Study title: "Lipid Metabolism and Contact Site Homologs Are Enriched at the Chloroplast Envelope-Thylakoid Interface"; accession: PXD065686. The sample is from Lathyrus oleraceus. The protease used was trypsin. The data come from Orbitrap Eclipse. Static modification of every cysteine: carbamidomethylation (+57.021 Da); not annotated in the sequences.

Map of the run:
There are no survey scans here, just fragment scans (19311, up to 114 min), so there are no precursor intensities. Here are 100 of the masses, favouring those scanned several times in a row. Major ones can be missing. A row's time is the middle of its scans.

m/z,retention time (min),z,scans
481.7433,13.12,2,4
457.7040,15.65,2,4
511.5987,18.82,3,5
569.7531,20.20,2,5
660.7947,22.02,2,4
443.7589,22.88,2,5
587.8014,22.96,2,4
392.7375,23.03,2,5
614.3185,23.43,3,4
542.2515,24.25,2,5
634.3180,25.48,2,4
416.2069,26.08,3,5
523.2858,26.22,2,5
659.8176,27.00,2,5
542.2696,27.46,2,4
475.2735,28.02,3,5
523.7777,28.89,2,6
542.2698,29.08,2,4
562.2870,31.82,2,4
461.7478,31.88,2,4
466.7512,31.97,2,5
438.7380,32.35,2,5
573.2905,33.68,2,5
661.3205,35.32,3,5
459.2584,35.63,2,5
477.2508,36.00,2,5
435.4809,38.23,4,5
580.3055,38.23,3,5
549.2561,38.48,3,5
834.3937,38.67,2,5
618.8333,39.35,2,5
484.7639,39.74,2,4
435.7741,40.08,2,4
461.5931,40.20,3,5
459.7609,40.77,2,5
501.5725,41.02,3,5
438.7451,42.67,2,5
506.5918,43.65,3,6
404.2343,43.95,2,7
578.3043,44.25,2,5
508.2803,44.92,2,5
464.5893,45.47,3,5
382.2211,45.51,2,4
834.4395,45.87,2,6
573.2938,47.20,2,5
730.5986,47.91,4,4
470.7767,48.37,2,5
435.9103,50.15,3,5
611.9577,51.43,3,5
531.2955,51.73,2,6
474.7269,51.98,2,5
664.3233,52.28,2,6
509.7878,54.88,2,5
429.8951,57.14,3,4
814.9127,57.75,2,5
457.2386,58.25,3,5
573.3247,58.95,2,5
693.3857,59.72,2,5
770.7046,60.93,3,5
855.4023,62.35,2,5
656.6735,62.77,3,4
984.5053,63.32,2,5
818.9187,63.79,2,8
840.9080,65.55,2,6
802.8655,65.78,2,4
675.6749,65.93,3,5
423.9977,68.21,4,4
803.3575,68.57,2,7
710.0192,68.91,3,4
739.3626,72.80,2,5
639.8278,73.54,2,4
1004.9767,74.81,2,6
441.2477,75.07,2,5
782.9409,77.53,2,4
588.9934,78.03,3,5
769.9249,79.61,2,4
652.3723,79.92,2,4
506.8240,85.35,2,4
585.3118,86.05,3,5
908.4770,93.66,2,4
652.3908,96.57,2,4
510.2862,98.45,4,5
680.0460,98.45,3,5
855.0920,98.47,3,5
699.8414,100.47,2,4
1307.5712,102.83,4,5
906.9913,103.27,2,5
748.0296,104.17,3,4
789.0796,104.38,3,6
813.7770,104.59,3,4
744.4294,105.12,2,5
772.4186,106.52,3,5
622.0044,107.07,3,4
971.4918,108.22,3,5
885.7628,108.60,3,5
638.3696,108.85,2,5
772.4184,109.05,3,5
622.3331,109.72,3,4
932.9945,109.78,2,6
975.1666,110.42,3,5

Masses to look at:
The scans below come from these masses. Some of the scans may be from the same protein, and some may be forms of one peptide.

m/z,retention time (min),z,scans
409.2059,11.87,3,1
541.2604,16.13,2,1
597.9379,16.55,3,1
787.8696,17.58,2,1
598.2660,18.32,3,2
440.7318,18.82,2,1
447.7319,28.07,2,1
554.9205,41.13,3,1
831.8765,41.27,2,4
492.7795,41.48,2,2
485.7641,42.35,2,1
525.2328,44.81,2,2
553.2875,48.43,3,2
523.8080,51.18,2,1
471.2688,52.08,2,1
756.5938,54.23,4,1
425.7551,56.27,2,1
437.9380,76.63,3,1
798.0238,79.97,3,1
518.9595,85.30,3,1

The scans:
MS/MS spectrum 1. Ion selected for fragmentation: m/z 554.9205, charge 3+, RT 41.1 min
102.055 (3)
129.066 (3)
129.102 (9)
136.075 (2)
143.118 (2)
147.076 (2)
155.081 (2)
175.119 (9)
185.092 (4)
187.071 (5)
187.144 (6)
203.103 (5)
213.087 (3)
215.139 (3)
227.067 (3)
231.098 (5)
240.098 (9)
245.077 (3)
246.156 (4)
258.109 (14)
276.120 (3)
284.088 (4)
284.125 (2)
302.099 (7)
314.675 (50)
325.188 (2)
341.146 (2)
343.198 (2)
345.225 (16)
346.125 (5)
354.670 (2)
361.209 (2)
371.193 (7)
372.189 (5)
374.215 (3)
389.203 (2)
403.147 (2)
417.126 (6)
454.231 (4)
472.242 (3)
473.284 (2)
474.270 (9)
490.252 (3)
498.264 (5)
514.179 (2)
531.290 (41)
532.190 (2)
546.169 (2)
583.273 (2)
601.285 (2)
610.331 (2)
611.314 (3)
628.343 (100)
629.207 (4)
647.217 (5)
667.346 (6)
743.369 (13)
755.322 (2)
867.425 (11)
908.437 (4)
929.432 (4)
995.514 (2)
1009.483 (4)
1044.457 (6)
Assigned peaks: y(6) at 628.343, y(6)^2+ at 314.675, y(5) at 531.290, y(3) at 345.225, b(3)-18 at 258.109, y(7) at 743.369, y(1) at 175.119, y(4) at 474.270, internal-EDG at 302.099, b(4)-18 at 371.193, internal-DGED at 417.126, internal-TI-28 at 187.144, y(10) at 1044.457, internal-TE at 231.098, internal-TE-28 at 203.103, internal-GE at 187.071, y(7)^2+ at 372.189, internal-TED at 346.125, internal-EDG-18 at 284.088, y(9) at 929.432, internal-DP-28 at 185.092, internal-PGEGL at 454.231, internal-TI at 215.139, internal-ED-18 at 227.067, b(5)-18 at 472.242, immonium E at 102.055, b(5) at 490.252, y(6)-17 at 611.314, internal-ED at 245.077, internal-DP at 213.087, b(3) at 276.120, internal-PGE at 284.125, b(4) at 389.203, internal-PG at 155.081, a(4) at 361.209, y(6)-18 at 610.331, internal-PGEG at 341.146, a(2) at 147.076, b(6)-18 at 601.285, internal-TEDG at 403.147
Top candidate: SSTITEDGEDPGEGLR
Assignment confidence: confident, 99%
Close rivals: none

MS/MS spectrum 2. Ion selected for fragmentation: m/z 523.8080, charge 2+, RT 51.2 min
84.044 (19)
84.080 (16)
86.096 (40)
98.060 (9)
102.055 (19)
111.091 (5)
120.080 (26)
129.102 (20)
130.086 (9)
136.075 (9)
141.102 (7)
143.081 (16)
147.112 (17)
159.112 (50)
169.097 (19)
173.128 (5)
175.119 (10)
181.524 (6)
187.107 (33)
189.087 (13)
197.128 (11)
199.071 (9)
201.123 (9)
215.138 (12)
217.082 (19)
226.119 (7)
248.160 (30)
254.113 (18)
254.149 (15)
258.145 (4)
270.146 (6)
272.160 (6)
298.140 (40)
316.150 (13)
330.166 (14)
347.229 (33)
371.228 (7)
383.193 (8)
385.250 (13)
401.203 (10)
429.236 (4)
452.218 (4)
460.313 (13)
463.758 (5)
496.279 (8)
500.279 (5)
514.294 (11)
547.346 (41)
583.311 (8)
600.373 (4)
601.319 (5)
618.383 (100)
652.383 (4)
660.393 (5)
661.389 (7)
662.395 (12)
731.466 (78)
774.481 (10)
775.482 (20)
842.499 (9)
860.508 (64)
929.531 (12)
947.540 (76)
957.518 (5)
Assigned peaks: y(6) at 618.383, y(7) at 731.466, y(9) at 947.540, y(8) at 860.508, a(2) at 159.112, y(5) at 547.346, immonium L/I at 86.096, b(3)-18 at 298.140, b(2) at 187.107, y(3) at 347.229, y(2) at 248.160, y(1)-18 at 129.102, internal-SE at 217.082, immonium E-18 at 84.044, immonium E at 102.055, b(2)-18 at 169.097, y(1) at 147.112, immonium K-17 at 84.080, internal-LAS-18 at 254.149, internal-SEL at 330.166, b(3) at 316.150, internal-SE-28 at 189.087, y(4) at 460.313, y(9)-18 at 929.531, internal-SELA at 401.203, internal-SE-18 at 199.071, internal-SI at 201.123, y(1)-17 at 130.086, y(8)-18 at 842.499, internal-ASIV at 371.228, internal-LAS at 272.160, internal-SI-28 at 173.128, b(4) at 429.236, y(6)-18 at 600.373
Top candidate: VSELASIVTK
Assignment confidence: confident, 99%
Close rivals: none

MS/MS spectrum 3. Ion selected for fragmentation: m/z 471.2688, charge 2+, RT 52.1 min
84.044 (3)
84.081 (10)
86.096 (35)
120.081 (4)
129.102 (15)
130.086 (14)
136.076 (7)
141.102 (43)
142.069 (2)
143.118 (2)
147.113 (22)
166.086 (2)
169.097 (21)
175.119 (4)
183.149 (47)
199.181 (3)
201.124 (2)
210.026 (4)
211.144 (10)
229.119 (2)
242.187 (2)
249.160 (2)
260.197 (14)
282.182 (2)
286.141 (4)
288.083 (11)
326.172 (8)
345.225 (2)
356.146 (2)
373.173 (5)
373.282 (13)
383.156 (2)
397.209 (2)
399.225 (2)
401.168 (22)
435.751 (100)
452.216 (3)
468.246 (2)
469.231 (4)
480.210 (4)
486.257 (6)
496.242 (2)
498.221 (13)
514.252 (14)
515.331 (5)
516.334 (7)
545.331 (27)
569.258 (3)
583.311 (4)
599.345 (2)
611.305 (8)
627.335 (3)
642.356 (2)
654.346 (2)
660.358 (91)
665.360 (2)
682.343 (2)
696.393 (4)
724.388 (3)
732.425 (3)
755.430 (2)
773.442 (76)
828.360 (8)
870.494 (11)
Assigned peaks: immonium L/I at 86.096, y(1) at 147.113, y(1)-18 at 129.102, y(2) at 260.197, y(1)-17 at 130.086, y(3) at 373.282, immonium K-17 at 84.081, b(3) at 286.141, b(6) at 569.258, immonium E-18 at 84.044, y(2)-18 at 242.187, a(7) at 654.346, b(7) at 682.343
Top candidate: TPSGEPLLK
Assignment confidence: unlikely, 35%
Close rivals: none

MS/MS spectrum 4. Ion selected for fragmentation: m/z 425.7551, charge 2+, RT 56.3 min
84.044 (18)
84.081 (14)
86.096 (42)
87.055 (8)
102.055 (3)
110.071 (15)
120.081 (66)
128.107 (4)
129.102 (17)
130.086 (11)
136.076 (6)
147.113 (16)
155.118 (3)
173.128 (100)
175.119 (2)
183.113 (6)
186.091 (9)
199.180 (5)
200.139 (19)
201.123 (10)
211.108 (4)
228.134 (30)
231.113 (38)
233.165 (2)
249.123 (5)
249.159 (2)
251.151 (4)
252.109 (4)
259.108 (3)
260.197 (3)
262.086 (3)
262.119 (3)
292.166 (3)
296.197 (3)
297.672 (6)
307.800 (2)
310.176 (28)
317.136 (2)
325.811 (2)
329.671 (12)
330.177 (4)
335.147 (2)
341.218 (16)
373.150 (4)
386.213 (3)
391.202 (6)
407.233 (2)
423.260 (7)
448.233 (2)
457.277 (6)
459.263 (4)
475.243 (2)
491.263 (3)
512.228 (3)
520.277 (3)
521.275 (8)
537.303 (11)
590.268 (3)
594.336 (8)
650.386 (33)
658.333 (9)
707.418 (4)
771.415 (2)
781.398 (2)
Assigned peaks: a(2) at 173.128, immonium L/I at 86.096, y(5) at 650.386, internal-LN at 228.134, y(2) at 310.176, internal-LN-28 at 200.139, y(1)-18 at 129.102, y(1) at 147.113, internal-LLN at 341.218, immonium K-17 at 84.081, y(4) at 537.303, y(1)-17 at 130.086, b(2) at 201.123, immonium N at 87.055, y(3) at 423.260, b(2)-18 at 183.113, immonium Y at 136.076, b(3)-18 at 296.197, y(4)-17 at 520.277, y(2)-18 at 292.166
Top candidate: SLLNIYK
Assignment confidence: confident, 99%
Close rivals: none

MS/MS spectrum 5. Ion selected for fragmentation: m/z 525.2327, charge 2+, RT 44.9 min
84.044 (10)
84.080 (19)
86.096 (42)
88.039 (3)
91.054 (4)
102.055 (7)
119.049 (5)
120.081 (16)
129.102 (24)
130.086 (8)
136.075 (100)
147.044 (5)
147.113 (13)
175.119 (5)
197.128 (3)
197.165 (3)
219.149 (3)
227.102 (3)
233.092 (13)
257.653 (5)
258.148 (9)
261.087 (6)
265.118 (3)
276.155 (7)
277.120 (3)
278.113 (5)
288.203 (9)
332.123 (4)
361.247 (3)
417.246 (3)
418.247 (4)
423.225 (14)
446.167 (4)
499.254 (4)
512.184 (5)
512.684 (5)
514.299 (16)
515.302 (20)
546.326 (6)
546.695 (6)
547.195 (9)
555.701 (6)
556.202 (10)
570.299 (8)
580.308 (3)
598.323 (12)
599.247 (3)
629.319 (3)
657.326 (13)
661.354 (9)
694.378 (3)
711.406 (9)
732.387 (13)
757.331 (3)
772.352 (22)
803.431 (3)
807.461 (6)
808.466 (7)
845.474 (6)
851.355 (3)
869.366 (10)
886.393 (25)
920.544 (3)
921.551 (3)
Assigned peaks: immonium Y at 136.075, y(7) at 886.393, y(1)-18 at 129.102, y(6) at 772.352, immonium K-17 at 84.080, immonium F at 120.081, y(3) at 423.225, y(5) at 657.326, y(1) at 147.113, y(7)-17 at 869.366, immonium E-18 at 84.044, y(2)-18 at 258.148, y(1)-17 at 130.086, y(2) at 276.155, immonium E at 102.055, b(2)-17 at 261.087, b(2) at 278.113, internal-FE at 277.120, immonium D at 88.039
Top candidate: YNDSFFEK
Assignment confidence: confident, 99%
Close rivals: none

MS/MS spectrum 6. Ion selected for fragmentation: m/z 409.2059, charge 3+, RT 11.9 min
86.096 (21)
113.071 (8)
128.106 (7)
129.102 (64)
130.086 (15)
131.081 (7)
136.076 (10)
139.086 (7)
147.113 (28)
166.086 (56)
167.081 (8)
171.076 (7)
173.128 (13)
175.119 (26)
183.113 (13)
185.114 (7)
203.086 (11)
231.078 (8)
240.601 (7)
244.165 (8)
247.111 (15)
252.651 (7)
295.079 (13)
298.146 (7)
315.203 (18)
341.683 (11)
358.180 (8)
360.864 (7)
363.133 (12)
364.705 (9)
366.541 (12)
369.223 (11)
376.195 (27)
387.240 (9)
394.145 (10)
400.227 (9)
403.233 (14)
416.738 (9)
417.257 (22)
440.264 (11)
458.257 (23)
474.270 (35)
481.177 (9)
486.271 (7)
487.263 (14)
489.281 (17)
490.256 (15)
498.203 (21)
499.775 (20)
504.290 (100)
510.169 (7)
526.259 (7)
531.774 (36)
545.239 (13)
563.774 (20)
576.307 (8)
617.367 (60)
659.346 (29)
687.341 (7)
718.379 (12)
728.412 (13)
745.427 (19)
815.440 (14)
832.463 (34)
Assigned peaks: y(4) at 504.290, y(1)-18 at 129.102, y(5) at 617.367, y(9)-64^2+ at 531.774, y(7) at 832.463, y(1) at 147.113, y(8)-64^2+ at 458.257, y(3) at 417.257, immonium L/I at 86.096, y(9)^2+ at 563.774, y(6) at 745.427, y(8)^2+ at 490.256, y(1)-17 at 130.086, b(2) at 247.111, y(4)-17 at 487.263, y(7)-17 at 815.440, b(2)-64 at 183.113, y(6)-17 at 728.412, internal-M(+15.99)M(+15.99) at 295.079, b(5)-64 at 545.239, internal-M(+15.99)SQ at 363.133, b(3) at 394.145, y(6)-17^2+ at 364.705, b(4) at 481.177, y(7)^2+ at 416.738, y(3)-17 at 400.227, y(4)^2+ at 252.651, y(4)-18 at 486.271, internal-M(+15.99)M(+15.99)SQ at 510.169
Top candidate: VM(+15.99)M(+15.99)SQLSNRK
Assignment confidence: confident, 99%
Close rivals: none

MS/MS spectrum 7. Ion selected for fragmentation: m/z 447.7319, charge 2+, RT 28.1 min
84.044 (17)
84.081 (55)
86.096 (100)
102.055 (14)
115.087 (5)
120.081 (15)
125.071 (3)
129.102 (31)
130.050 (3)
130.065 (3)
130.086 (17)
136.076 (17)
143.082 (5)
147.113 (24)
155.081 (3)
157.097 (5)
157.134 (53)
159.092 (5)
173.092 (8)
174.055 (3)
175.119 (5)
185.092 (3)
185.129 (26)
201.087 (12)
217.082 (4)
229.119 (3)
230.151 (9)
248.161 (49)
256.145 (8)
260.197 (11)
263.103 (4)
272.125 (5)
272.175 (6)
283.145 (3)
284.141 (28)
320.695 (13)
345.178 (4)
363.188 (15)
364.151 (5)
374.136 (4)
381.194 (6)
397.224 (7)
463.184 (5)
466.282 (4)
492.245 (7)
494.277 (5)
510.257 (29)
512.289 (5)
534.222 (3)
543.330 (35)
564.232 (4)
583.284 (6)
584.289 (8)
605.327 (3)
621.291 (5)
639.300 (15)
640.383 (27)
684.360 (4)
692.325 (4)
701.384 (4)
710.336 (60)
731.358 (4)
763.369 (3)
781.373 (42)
Assigned peaks: immonium L/I at 86.096, y(6) at 710.336, immonium K-17 at 84.081, a(2) at 157.134, y(2) at 248.161, y(7) at 781.373, y(1)-18 at 129.102, y(4) at 510.257, b(2) at 185.129, y(1) at 147.113, immonium E-18 at 84.044, y(1)-17 at 130.086, y(3) at 363.188, immonium F at 120.081, y(5) at 639.300, immonium E at 102.055, internal-AE at 201.087, y(2)-18 at 230.151, internal-AE-28 at 173.092, y(4)-18 at 492.245, internal-AA-28 at 115.087, internal-AEFD at 463.184, internal-FDT at 364.151, internal-AAE at 272.125, y(5)-18 at 621.291, internal-AA at 143.082, y(6)-18 at 692.325, internal-FD at 263.103, internal-DT at 217.082, y(3)-18 at 345.178, y(7)-18 at 763.369
Top candidate: LAAEFDTK
Assignment confidence: confident, 99%
Close rivals: none

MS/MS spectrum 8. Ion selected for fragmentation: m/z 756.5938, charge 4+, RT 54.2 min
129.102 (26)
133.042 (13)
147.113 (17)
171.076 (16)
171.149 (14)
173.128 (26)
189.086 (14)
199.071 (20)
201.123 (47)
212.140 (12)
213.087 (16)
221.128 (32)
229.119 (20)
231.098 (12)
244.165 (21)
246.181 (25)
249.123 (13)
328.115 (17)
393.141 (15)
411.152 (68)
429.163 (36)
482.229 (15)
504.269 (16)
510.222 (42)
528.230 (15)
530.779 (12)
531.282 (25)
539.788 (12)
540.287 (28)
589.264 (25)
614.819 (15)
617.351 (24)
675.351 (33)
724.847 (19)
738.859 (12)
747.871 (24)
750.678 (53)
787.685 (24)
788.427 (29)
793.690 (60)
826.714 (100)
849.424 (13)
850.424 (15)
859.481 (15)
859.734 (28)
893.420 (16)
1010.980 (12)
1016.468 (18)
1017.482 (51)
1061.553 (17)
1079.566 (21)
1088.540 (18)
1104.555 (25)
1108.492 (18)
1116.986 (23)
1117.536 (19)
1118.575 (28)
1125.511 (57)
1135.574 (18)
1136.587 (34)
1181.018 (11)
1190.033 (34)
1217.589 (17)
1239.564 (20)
Assigned peaks: y(21)^3+ at 826.714, y(20)^3+ at 793.690, y(19)^2+ at 1125.511, y(19)^3+ at 750.678, internal-TV at 201.123, b(4)-18 at 429.163, y(20)^2+ at 1190.033, y(22)^3+ at 859.734, internal-TV-28 at 173.128, y(1)-18 at 129.102, y(2) at 246.181, y(5) at 617.351, y(19)-17^2+ at 1116.986, y(21)^2+ at 1239.564, internal-VE at 229.119, b(2)-18 at 199.071, y(9) at 1088.540, b(3)-18 at 328.115, y(10) at 1217.589, y(1) at 147.113, y(23)^3+ at 893.420, internal-ET-18 at 213.087, y(4) at 504.269, b(5)-18 at 528.230, y(7) at 859.481, a(2) at 189.086, immonium C(cam) at 133.042, y(16)^2+ at 1010.980, internal-ET at 231.098, y(20)-18^2+ at 1181.018
Top candidate: ESETVVEGGDCKEEEKENDEIIEEVK
Assignment confidence: confident, 99%
Close rivals: none

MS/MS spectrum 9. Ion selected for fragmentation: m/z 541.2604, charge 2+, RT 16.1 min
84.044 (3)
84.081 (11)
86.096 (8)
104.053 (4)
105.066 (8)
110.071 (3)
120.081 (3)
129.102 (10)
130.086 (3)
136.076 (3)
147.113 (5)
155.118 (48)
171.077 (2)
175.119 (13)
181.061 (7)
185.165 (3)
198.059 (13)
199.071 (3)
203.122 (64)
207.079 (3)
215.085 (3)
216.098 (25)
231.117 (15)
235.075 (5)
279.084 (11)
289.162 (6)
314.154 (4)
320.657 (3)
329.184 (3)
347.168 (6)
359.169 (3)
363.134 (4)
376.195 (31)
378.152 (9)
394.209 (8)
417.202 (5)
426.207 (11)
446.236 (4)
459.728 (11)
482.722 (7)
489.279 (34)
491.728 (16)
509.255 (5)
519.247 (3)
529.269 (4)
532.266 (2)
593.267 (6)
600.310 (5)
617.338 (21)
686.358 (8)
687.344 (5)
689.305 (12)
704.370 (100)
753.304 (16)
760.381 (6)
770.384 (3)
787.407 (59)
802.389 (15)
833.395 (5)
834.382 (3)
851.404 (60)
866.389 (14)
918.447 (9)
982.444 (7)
Assigned peaks: y(6) at 704.370, a(2) at 203.122, y(7) at 851.404, y(7)-64 at 787.407, y(4) at 489.279, y(3) at 376.195, internal-SQ at 216.098, y(5) at 617.338, y(8)^2+ at 491.728, b(2) at 231.117, y(1) at 175.119, b(6)-17 at 689.305, y(7)^2+ at 426.207, internal-MM(+15.99) at 279.084, y(8)-64^2+ at 459.728, y(8)-64 at 918.447, b(3) at 378.152, immonium L/I at 86.096, y(7)-64^2+ at 394.209, y(6)-18 at 686.358, y(8)-18^2+ at 482.722, y(8) at 982.444, y(2) at 289.162, y(7)-18^2+ at 417.202, y(5)-17 at 600.310, internal-M(+15.99)S at 235.075, y(6)-17 at 687.344, y(7)-18 at 833.395, internal-M(+15.99)SQ at 363.134, b(3)-64 at 314.154, immonium M at 104.053, immonium Q-17 at 84.044, y(7)-17 at 834.382, y(3)-17 at 359.169, internal-M(+15.99)S-28 at 207.079, internal-SQL at 329.184
Top candidate: VMM(+15.99)SQLSNR
Assignment confidence: confident, 99%
Close rivals: none

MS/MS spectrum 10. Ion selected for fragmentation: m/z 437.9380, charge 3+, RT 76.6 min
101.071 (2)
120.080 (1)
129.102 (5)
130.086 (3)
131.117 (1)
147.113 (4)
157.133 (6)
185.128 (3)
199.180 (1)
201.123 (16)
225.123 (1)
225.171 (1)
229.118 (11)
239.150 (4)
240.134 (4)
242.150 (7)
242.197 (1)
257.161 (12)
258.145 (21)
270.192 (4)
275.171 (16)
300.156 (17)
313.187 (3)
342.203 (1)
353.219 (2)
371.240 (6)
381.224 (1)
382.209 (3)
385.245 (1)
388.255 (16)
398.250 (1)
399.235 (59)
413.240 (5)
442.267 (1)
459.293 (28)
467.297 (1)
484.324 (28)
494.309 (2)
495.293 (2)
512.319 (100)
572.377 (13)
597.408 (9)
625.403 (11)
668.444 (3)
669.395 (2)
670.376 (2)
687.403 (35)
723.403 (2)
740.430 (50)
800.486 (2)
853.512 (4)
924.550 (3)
Assigned peaks: b(4) at 512.319, b(3) at 399.235, b(6) at 740.430, y(6) at 687.403, y(4) at 459.293, a(4) at 484.324, y(2)-17 at 258.145, internal-DLA at 300.156, y(3) at 388.255, internal-ID-28 at 201.123, y(2) at 275.171, y(5) at 572.377, y(2)-18 at 257.161, internal-ID at 229.118, b(5) at 625.403, a(5) at 597.408, internal-IQ at 242.150, a(3) at 371.240, internal-LA-28 at 157.133, internal-IDLA at 413.240, y(1)-18 at 129.102, b(2) at 270.192, b(7) at 853.512, y(1) at 147.113, internal-LA at 185.128, internal-AIQ at 313.187, y(1)-17 at 130.086, b(3)-17 at 382.209, b(8) at 924.550, b(6)-17 at 723.403, y(7) at 800.486, y(6)-17 at 670.376, y(6)-18 at 669.395, b(4)-18 at 494.309, b(4)-17 at 495.293, immonium Q at 101.071, b(3)-18 at 381.224, internal-LID at 342.203, y(4)-17 at 442.267, a(2) at 242.197
Top candidate: RLELIDLAIQK
Assignment confidence: confident, 99%
Close rivals: none

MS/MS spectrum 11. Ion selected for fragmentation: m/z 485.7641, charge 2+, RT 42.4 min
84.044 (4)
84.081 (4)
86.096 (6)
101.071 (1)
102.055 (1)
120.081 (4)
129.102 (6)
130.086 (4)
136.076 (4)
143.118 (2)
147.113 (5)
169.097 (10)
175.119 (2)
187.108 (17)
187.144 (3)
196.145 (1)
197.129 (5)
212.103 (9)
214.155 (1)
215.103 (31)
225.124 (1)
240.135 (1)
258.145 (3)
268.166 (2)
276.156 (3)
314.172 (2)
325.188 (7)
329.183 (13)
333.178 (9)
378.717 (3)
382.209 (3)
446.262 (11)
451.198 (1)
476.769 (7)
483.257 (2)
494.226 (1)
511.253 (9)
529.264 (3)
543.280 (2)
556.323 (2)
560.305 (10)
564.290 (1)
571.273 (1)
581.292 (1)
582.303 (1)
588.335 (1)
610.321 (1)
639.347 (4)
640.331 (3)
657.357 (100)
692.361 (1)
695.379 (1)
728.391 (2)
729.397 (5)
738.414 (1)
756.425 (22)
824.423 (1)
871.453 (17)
Assigned peaks: y(6) at 657.357, b(2) at 215.103, y(7) at 756.425, y(8) at 871.453, a(2) at 187.108, y(6)^2+ at 329.183, y(4) at 446.262, y(5) at 560.305, y(3) at 333.178, internal-PNLGE at 511.253, internal-PN at 212.103, internal-PNL at 325.188, y(1)-18 at 129.102, immonium L/I at 86.096, y(1) at 147.113, internal-VP at 197.129, y(6)-18 at 639.347, immonium K-17 at 84.081, immonium E-18 at 84.044, y(1)-17 at 130.086, y(6)-17 at 640.331, y(7)^2+ at 378.717, internal-PNLG at 382.209, y(2)-18 at 258.145, y(2) at 276.156, y(5)-17 at 543.280, b(3) at 314.172, immonium E at 102.055, y(7)-18 at 738.414, b(7) at 695.379, b(8) at 824.423
Top candidate: VDVPNLGEK
Assignment confidence: confident, 99%
Close rivals: none

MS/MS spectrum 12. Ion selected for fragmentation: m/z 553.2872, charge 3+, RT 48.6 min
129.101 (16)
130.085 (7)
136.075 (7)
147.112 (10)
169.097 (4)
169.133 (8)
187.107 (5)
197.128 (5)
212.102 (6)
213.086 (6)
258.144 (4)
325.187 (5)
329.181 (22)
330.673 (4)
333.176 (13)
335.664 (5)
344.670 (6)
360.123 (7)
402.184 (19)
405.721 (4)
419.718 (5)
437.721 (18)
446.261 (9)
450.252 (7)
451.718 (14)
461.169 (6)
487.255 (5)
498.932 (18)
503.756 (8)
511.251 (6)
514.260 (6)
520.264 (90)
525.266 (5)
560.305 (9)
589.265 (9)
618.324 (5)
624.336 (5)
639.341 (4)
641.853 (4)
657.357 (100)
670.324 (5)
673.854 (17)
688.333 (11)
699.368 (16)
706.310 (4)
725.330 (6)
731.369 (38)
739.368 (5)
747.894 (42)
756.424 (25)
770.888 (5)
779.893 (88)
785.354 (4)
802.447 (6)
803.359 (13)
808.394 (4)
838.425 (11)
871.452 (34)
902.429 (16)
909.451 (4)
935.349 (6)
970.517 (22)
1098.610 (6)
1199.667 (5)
Relative to scan 11, the neutral mass is about 687.33 Da heavier. Shared peaks include that scan's y(1), y(3), y(4), y(5), y(6), y(6)^2+, y(7) and y(8). Shifted by that mass: scan 11's b(2) to 902.429 (b(8) here).
Assigned peaks: y(6) at 657.357, y(14)^3+ at 520.264, y(14)^2+ at 779.893, y(14)-64^2+ at 747.894, y(13)^2+ at 731.369, y(8) at 871.452, y(7) at 756.424, y(6)^2+ at 329.181, y(9) at 970.517, y(12)^2+ at 673.854, y(13)-64^2+ at 699.368, y(1)-18 at 129.101, b(8) at 902.429, b(8)^2+ at 451.718, y(3) at 333.176, b(8)-64 at 838.425, b(6) at 688.333, y(1) at 147.112, y(4) at 446.261, y(5) at 560.305, internal-PDM(+15.99)TK at 589.265, a(2) at 169.133, internal-PDM(+15.99) at 360.123, y(1)-17 at 130.085, internal-PN at 212.102, internal-PD at 213.086, internal-PDM(+15.99)T at 461.169, y(10) at 1098.610, internal-PNLGE at 511.251, b(6)^2+ at 344.670, y(14)-18^2+ at 770.888, b(2) at 197.128, b(6)-18^2+ at 335.664, y(11) at 1199.667, b(6)-64 at 624.336, internal-PNL at 325.187, b(6)-18 at 670.324, y(2)-18 at 258.144, y(12)-64^2+ at 641.853, y(6)-18 at 639.341
Top candidate: VPDM(+15.99)TKVDVPNLGEK
Assignment confidence: confident, 99%
Close rivals: none

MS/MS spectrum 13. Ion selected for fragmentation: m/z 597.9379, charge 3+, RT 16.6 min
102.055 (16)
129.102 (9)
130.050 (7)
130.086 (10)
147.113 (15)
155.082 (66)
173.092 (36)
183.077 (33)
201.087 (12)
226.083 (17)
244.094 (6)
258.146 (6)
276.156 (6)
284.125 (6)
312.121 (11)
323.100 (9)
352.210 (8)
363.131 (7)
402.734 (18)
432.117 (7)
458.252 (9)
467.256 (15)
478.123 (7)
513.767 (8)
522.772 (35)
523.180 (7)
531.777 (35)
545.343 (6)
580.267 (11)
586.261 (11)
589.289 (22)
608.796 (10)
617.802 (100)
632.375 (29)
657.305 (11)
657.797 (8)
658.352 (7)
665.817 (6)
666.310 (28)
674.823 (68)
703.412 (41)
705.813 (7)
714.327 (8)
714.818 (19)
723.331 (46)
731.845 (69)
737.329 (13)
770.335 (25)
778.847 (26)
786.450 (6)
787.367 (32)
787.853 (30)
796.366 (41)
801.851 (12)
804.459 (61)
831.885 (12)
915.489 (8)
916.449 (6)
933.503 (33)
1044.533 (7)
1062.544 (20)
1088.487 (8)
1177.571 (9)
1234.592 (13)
Assigned peaks: y(11)^2+ at 617.802, y(13)^2+ at 731.845, y(12)^2+ at 674.823, y(7) at 804.459, y(13)-17^2+ at 723.331, y(14)^2+ at 796.366, y(6) at 703.412, a(2) at 173.092, y(9)^2+ at 531.777, y(9)-18^2+ at 522.772, b(2)-18 at 183.077, y(8) at 933.503, y(14)-18^2+ at 787.367, y(14)-17^2+ at 787.853, y(5) at 632.375, y(12)-17^2+ at 666.310, y(10)^2+ at 589.289, y(9) at 1062.544, y(7)^2+ at 402.734, internal-EN-18 at 226.083, a(1) at 102.055, y(8)^2+ at 467.256, y(1) at 147.113, y(11) at 1234.592, b(2) at 201.087, y(15)^2+ at 831.885, b(3)-18 at 312.121, y(11)-18^2+ at 608.796, y(1)-17 at 130.086, y(8)-18^2+ at 458.252, y(10) at 1177.571, y(1)-18 at 129.102, y(8)-18 at 915.489, y(6)^2+ at 352.210, y(9)-18 at 1044.533, y(2) at 276.156, internal-EN at 244.094, y(4) at 545.343, y(2)-18 at 258.146, y(7)-18 at 786.450, y(12)-18^2+ at 665.817
Top candidate: EAENNGDEETASRLEK
Assignment confidence: confident, 99%
Close rivals: none

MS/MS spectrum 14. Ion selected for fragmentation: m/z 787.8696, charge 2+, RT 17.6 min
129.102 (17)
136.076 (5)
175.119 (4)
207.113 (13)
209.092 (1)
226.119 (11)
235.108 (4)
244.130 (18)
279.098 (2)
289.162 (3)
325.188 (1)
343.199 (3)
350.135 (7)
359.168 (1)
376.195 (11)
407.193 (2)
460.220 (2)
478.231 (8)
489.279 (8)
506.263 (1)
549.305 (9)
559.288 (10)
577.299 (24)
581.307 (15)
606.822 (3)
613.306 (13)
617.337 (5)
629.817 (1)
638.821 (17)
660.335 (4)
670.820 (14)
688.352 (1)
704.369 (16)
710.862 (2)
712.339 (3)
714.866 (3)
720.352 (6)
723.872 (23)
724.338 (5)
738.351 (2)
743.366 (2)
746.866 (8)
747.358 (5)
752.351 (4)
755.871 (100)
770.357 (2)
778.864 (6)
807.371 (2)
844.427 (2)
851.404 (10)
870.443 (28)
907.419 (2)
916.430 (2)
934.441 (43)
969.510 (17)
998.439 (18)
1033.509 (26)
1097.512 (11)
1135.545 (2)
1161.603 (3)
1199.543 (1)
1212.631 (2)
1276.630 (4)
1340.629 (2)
Compared with scan 9, this peptide measures about 493.22 Da heavier. The peaks in common include scan 9's y(1), y(2), y(3), y(4), y(5), y(6) and y(7). Moved by the same mass: scan 9's b(2) to 724.338 (b(6) here).
Assigned peaks: precursor-64^2+ at 755.871, y(8)-64 at 934.441, y(9)-64 at 1033.509, b(5) at 577.299, y(8) at 998.439, y(11)-64^2+ at 638.821, y(6) at 704.369, y(10)-64^2+ at 581.307, y(11)^2+ at 670.820, y(10)^2+ at 613.306, a(2) at 207.113, y(9) at 1097.512, y(3) at 376.195, y(7) at 851.404, b(5)-18 at 559.288, a(5) at 549.305, y(4) at 489.279, b(4) at 478.231, b(3) at 350.135, precursor-18^2+ at 778.864, y(12)-64^2+ at 720.352, y(5) at 617.337, immonium Y at 136.076, b(6) at 724.338, y(11)-64 at 1276.630, y(1) at 175.119, b(2) at 235.108, y(12)^2+ at 752.351, b(6)-64 at 660.335, y(2) at 289.162, internal-DKV at 343.199, y(10)-64 at 1161.603, b(7)-64 at 807.371, internal-YDK at 407.193, b(4)-18 at 460.220, y(11) at 1340.629, b(10)-64 at 1135.545, internal-YDKV at 506.263, y(3)-17 at 359.168, b(10) at 1199.543
Top candidate: AYDKVM(+15.99)M(+15.99)SQLSNR
Assignment confidence: confident, 99%
Close rivals: none

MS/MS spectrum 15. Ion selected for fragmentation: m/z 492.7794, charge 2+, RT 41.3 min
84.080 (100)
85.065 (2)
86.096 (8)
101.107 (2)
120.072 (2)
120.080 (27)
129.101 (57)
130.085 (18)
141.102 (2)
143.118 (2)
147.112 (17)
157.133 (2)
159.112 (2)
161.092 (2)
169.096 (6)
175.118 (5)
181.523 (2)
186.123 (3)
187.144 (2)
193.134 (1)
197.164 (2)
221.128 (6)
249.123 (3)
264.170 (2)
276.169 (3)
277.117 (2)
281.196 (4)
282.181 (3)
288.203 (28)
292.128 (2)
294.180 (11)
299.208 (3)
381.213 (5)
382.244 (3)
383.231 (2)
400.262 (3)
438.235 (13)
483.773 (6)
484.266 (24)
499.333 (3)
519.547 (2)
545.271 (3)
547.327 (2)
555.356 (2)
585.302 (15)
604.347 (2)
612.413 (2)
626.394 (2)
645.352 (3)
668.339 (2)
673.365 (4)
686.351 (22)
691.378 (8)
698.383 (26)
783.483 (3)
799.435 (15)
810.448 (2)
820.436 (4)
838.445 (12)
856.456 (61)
Assigned peaks: immonium K-17 at 84.080, y(8) at 856.456, y(1)-18 at 129.101, immonium F at 120.080, precursor-17^2+ at 484.266, y(6) at 686.351, y(1)-17 at 130.085, y(1) at 147.112, y(5) at 585.302, y(7) at 799.435, y(4) at 438.235, b(8) at 838.445, y(2) at 294.180, b(7) at 691.378, immonium L/I at 86.096, precursor-18^2+ at 483.773, b(2)-17 at 169.096, internal-TF-28 at 221.128, y(3) at 381.213, b(8)-18 at 820.436, b(7)-18 at 673.365, b(3)-18 at 281.196, b(3) at 299.208, y(2)-18 at 276.169, b(4)-18 at 382.244, internal-TF at 249.123, b(3)-17 at 282.181, b(2) at 186.123, a(8) at 810.448, b(5) at 547.327, y(6)-18 at 668.339, b(6) at 604.347, a(1) at 101.107, internal-FGS at 292.128, b(4)-17 at 383.231
Top candidate: KGLTFGSFK
Assignment confidence: confident, 99%
Close rivals: none

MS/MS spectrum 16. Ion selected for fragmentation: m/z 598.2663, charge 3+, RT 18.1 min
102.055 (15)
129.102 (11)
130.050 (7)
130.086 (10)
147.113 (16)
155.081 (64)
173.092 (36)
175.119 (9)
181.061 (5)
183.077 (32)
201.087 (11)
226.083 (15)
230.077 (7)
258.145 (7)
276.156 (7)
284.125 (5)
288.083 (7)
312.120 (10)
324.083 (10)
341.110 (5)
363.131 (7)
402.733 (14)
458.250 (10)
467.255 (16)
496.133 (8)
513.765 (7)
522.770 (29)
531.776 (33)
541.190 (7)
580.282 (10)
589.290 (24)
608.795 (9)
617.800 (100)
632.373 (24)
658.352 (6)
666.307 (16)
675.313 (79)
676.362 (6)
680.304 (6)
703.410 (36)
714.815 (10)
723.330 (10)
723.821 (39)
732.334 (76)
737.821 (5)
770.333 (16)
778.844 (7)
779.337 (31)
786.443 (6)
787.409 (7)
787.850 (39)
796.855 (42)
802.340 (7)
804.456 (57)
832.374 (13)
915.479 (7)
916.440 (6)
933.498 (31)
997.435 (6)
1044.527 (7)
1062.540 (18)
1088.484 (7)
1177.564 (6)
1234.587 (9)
Compared with scan 13, the neutral mass is about 0.99 Da heavier. Recurring here: that scan's y(8), y(8)^2+, y(9), y(9)^2+, y(10), y(10)^2+, y(11) and y(11)^2+. Moved by the same mass, divided by the ion's charge: scan 13's y(12)^2+ to 675.313, y(13)^2+ to 732.334, y(14)^2+ to 796.855, y(15)^2+ to 832.374.
Assigned peaks: y(11)^2+ at 617.800, y(12)^2+ at 675.313, y(13)^2+ at 732.334, y(7) at 804.456, y(14)^2+ at 796.855, y(14)-18^2+ at 787.850, y(13)-17^2+ at 723.821, y(6) at 703.410, a(2) at 173.092, y(9)^2+ at 531.776, b(2)-18 at 183.077, y(8) at 933.498, y(9)-18^2+ at 522.770, y(5) at 632.373, y(10)^2+ at 589.290, y(9) at 1062.540, y(8)^2+ at 467.255, y(12)-18^2+ at 666.307, y(1) at 147.113, a(1) at 102.055, y(7)^2+ at 402.733, y(15)^2+ at 832.374, y(1)-18 at 129.102, b(2) at 201.087, y(10)-18^2+ at 580.282, y(8)-18^2+ at 458.250, y(1)-17 at 130.086, b(3)-18 at 312.120, y(13)-18^2+ at 723.330, y(11) at 1234.587, y(11)-18^2+ at 608.795, b(5)-18 at 541.190, y(2) at 276.156, internal-NN(+0.98) at 230.077, y(2)-18 at 258.145, y(9)-18 at 1044.527, internal-N(+0.98)GD at 288.083, y(7)-18 at 786.443, y(10) at 1177.564
Top candidate: EAENN(+0.98)GDEETASRLEK
Assignment confidence: confident, 99%
Close rivals: none

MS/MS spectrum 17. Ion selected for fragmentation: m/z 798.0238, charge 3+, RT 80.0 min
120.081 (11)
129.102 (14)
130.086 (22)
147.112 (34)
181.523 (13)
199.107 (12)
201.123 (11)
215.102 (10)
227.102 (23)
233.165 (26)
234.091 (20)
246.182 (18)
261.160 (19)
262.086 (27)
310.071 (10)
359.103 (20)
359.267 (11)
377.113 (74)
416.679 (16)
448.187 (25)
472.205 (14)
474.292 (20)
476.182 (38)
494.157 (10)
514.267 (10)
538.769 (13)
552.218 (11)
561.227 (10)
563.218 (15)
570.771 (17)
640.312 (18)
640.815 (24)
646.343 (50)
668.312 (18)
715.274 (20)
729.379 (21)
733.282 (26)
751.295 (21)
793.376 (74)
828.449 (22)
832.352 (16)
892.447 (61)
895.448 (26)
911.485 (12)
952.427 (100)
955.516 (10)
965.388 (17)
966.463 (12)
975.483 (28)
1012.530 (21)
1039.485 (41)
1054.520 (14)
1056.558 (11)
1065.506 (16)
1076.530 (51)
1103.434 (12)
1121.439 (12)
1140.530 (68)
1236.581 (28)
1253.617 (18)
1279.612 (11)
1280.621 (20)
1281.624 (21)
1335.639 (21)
Assigned peaks: b(3) at 377.113, y(7) at 793.376, y(10) at 1140.530, y(8) at 892.447, y(10)-64 at 1076.530, y(6) at 646.343, y(9) at 1039.485, b(4) at 476.182, y(1) at 147.112, y(11)-17 at 1236.581, y(9)-64 at 975.483, b(2) at 262.086, b(7)-18 at 733.282, a(4) at 448.187, y(1)-17 at 130.086, y(8)-64 at 828.449, y(7)-64 at 729.379, b(7) at 751.295, b(3)-18 at 359.103, y(4) at 474.292, a(2) at 234.091, y(2) at 246.182, y(11) at 1253.617, y(10)^2+ at 570.771, b(9) at 965.388, b(8)-18 at 832.352, b(5) at 563.218, y(1)-18 at 129.102, y(10)-64^2+ at 538.769, b(11)-18 at 1121.439, internal-TV at 201.123, y(3) at 359.267, internal-DV at 215.102
Top candidate: CTDVSSTVDSSLTM(+15.99)VM(+15.99)GDDLVK
Assignment confidence: confident, 99%
Close rivals: none

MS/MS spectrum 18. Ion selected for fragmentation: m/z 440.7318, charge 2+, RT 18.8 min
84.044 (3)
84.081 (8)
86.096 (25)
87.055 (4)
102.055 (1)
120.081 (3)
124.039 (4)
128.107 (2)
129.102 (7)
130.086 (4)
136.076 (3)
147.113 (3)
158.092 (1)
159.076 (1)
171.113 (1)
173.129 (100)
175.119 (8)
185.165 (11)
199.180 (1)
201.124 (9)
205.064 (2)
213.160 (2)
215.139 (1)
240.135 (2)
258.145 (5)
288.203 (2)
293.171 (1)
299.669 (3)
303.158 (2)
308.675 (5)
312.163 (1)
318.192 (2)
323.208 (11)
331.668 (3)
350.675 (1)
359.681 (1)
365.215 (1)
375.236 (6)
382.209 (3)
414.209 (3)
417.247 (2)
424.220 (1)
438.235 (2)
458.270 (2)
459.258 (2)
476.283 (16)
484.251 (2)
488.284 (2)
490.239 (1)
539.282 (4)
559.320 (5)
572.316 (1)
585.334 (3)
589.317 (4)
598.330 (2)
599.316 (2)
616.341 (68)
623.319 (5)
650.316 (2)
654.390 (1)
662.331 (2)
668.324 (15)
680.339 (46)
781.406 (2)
Assigned peaks: a(2) at 173.129, y(6)-64 at 616.341, y(6) at 680.339, immonium L/I at 86.096, y(4) at 476.283, b(2) at 201.124, y(1) at 175.119, y(3) at 375.236, b(3) at 258.145, y(5)-64 at 559.320, y(5) at 623.319, y(6)-18^2+ at 331.668, y(6)-18 at 662.331, y(4)-18 at 458.270, y(5)-18^2+ at 303.158, y(2) at 288.203, b(3)-18 at 240.135, y(4)-17 at 459.258, internal-GM(+15.99) at 205.064, y(1)-17 at 158.092, internal-LG at 171.113, y(5)^2+ at 312.163
Top candidate: SLGM(+15.99)TSIR
Assignment confidence: confident, 99%
Close rivals: none

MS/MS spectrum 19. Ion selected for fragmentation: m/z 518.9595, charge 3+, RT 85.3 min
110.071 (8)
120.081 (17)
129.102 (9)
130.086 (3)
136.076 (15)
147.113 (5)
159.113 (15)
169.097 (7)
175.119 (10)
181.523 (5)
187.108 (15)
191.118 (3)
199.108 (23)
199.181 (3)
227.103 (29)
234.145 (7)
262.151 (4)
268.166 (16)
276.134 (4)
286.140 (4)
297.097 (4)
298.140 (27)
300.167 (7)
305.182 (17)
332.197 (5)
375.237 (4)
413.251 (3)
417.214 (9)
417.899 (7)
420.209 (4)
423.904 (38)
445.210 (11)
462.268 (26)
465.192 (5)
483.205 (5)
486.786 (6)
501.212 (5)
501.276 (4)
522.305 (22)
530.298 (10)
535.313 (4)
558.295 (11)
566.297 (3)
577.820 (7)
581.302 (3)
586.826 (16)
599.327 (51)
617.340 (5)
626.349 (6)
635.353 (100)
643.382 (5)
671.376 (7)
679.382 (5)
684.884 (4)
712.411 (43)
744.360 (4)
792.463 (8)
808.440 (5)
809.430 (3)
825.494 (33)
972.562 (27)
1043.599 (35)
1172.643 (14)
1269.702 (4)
Assigned peaks: y(11)^2+ at 635.353, y(5) at 599.327, y(6) at 712.411, y(11)^3+ at 423.904, y(9) at 1043.599, y(7) at 825.494, internal-PE at 227.103, y(8) at 972.562, internal-PEA at 298.140, y(4) at 462.268, internal-PE-28 at 199.108, y(9)^2+ at 522.305, immonium F at 120.081, b(3)-18 at 268.166, y(10)^2+ at 586.826, a(2) at 159.113, b(2) at 187.108, y(10) at 1172.643, internal-PEAF at 445.210, internal-PEAFL at 558.295, y(1) at 175.119, immonium H at 110.071, y(5)^2+ at 300.167, b(2)-18 at 169.097, y(10)-18^2+ at 577.820, internal-PEAFLL at 671.376, y(11)-18^2+ at 626.349, y(8)^2+ at 486.786, internal-AFL at 332.197, y(3) at 375.237, y(2) at 262.151, y(11) at 1269.702, y(12)^2+ at 684.884, y(7)^2+ at 413.251
Top candidate: VSVPEAFLLHSLSR
Assignment confidence: confident, 99%
Close rivals: none

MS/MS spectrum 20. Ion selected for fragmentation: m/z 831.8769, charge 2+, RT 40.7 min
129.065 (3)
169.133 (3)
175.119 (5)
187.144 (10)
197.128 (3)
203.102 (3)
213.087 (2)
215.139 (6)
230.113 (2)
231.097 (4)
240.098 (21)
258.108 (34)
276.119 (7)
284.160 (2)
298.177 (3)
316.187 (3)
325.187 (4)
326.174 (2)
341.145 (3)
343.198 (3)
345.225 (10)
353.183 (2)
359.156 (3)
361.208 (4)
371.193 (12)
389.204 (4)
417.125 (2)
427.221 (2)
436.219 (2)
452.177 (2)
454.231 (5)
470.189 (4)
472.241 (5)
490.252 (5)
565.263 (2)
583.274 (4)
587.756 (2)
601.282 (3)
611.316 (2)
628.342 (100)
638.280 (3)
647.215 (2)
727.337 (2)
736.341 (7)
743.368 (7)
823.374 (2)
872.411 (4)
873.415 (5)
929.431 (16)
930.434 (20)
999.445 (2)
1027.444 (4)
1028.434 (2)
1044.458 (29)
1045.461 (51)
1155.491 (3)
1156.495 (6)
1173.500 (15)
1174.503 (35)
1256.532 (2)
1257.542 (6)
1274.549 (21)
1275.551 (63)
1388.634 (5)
Same neutral mass as scan 1, in a different charge state and at about the same time. Recurring here: scan 1's b(4), b(5), y(1), y(3), y(6), y(7), y(9) and y(10).
Assigned peaks: y(6) at 628.342, b(3)-18 at 258.108, y(10) at 1044.458, y(12) at 1274.549, y(9) at 929.431, y(11) at 1173.500, b(4)-18 at 371.193, internal-TI-28 at 187.144, y(3) at 345.225, y(7) at 743.368, b(3) at 276.119, internal-TI at 215.139, internal-PGEGL at 454.231, b(5)-18 at 472.241, y(8) iso1 at 873.415, y(1) at 175.119, b(5) at 490.252, y(8) at 872.411, a(4) at 361.208, internal-TE at 231.097, b(4) at 389.204, internal-TIT-18 at 298.177, internal-TIT at 316.187, internal-TE-28 at 203.102, y(11)-18 at 1155.491, internal-PGEG at 341.145, b(6)-18 at 601.282, internal-TI-18 at 197.128, y(6)-17 at 611.316, internal-DP at 213.087, internal-DGED at 417.125, y(12)-18 at 1256.532
Top candidate: SSTITEDGEDPGEGLR
Assignment confidence: confident, 99%
Close rivals: none

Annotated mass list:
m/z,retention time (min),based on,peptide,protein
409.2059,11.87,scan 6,VM(+15.99)M(+15.99)SQLSNRK,Uncharacterized protein (A0A9D5AZ73)
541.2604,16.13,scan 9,VMM(+15.99)SQLSNR,Uncharacterized protein (A0A9D5AZ73)
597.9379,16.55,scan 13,EAENNGDEETASRLEK,Uncharacterized protein (A0A9D5AZ73)
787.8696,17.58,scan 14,AYDKVM(+15.99)M(+15.99)SQLSNR,Uncharacterized protein (A0A9D5AZ73)
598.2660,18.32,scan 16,EAENN(+0.98)GDEETASRLEK,Uncharacterized protein (A0A9D5AZ73)
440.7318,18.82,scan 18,SLGM(+15.99)TSIR,Uncharacterized protein (A0A9D5GUX1)
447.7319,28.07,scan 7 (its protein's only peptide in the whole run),LAAEFDTK,Thioredoxin domain-containing protein (A0A9D5B1I4) (rests on one peptide)
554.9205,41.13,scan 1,SSTITEDGEDPGEGLR,Uncharacterized protein (A0A9D5AZ73)
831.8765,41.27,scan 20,SSTITEDGEDPGEGLR,Uncharacterized protein (A0A9D5AZ73)
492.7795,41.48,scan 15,KGLTFGSFK,Uncharacterized protein (A0A9D5AZ73)
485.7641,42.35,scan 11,VDVPNLGEK,Uncharacterized protein (A0A9D4WRB0)
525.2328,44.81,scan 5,YNDSFFEK,Beta-carotene isomerase D27-like C-terminal domain-containing protein (A0A9D4WPP9)
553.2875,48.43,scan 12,VPDM(+15.99)TKVDVPNLGEK,Uncharacterized protein (A0A9D4WRB0)
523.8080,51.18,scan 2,VSELASIVTK,UDP-sulfoquinovose synthase (A0A9D5AYW1)
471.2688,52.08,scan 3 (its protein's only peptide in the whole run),TPSGEPLLK (only a guess),"TF-B3 domain-containing protein (A0A9D4W0G9), if the peptide is right (rests on one peptide)"
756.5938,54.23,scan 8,ESETVVEGGDCKEEEKENDEIIEEVK,Uncharacterized protein (A0A9D4WRB0)
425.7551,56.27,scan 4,SLLNIYK,Phospholipase A1 (A0A9D4VPA0)
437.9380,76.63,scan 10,RLELIDLAIQK,Uncharacterized protein (A0A9D4WRB0)
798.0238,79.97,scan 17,CTDVSSTVDSSLTM(+15.99)VM(+15.99)GDDLVK,GAPA
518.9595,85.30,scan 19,VSVPEAFLLHSLSR,Phospholipase A1 (A0A9D4VPA0)

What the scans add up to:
- Scans 1, 6, 9, 13, 14, 15, 16 and 20: 6 peptides of Uncharacterized protein (KIW84_030279, A0A9D5AZ73). These scans cover residues 153-191 and 267-282 of its 347 residues.
- Scans 4 and 19: 2 peptides of Phospholipase A1 (KIW84_073650, A0A9D4VPA0). These scans cover residues 119-132 and 254-260 of its 447 residues.
- Scans 8, 10, 11 and 12: 4 peptides of Uncharacterized protein (KIW84_052904, A0A9D4WRB0). These scans cover residues 6-16, 75-100 and 181-195 of its 195 residues.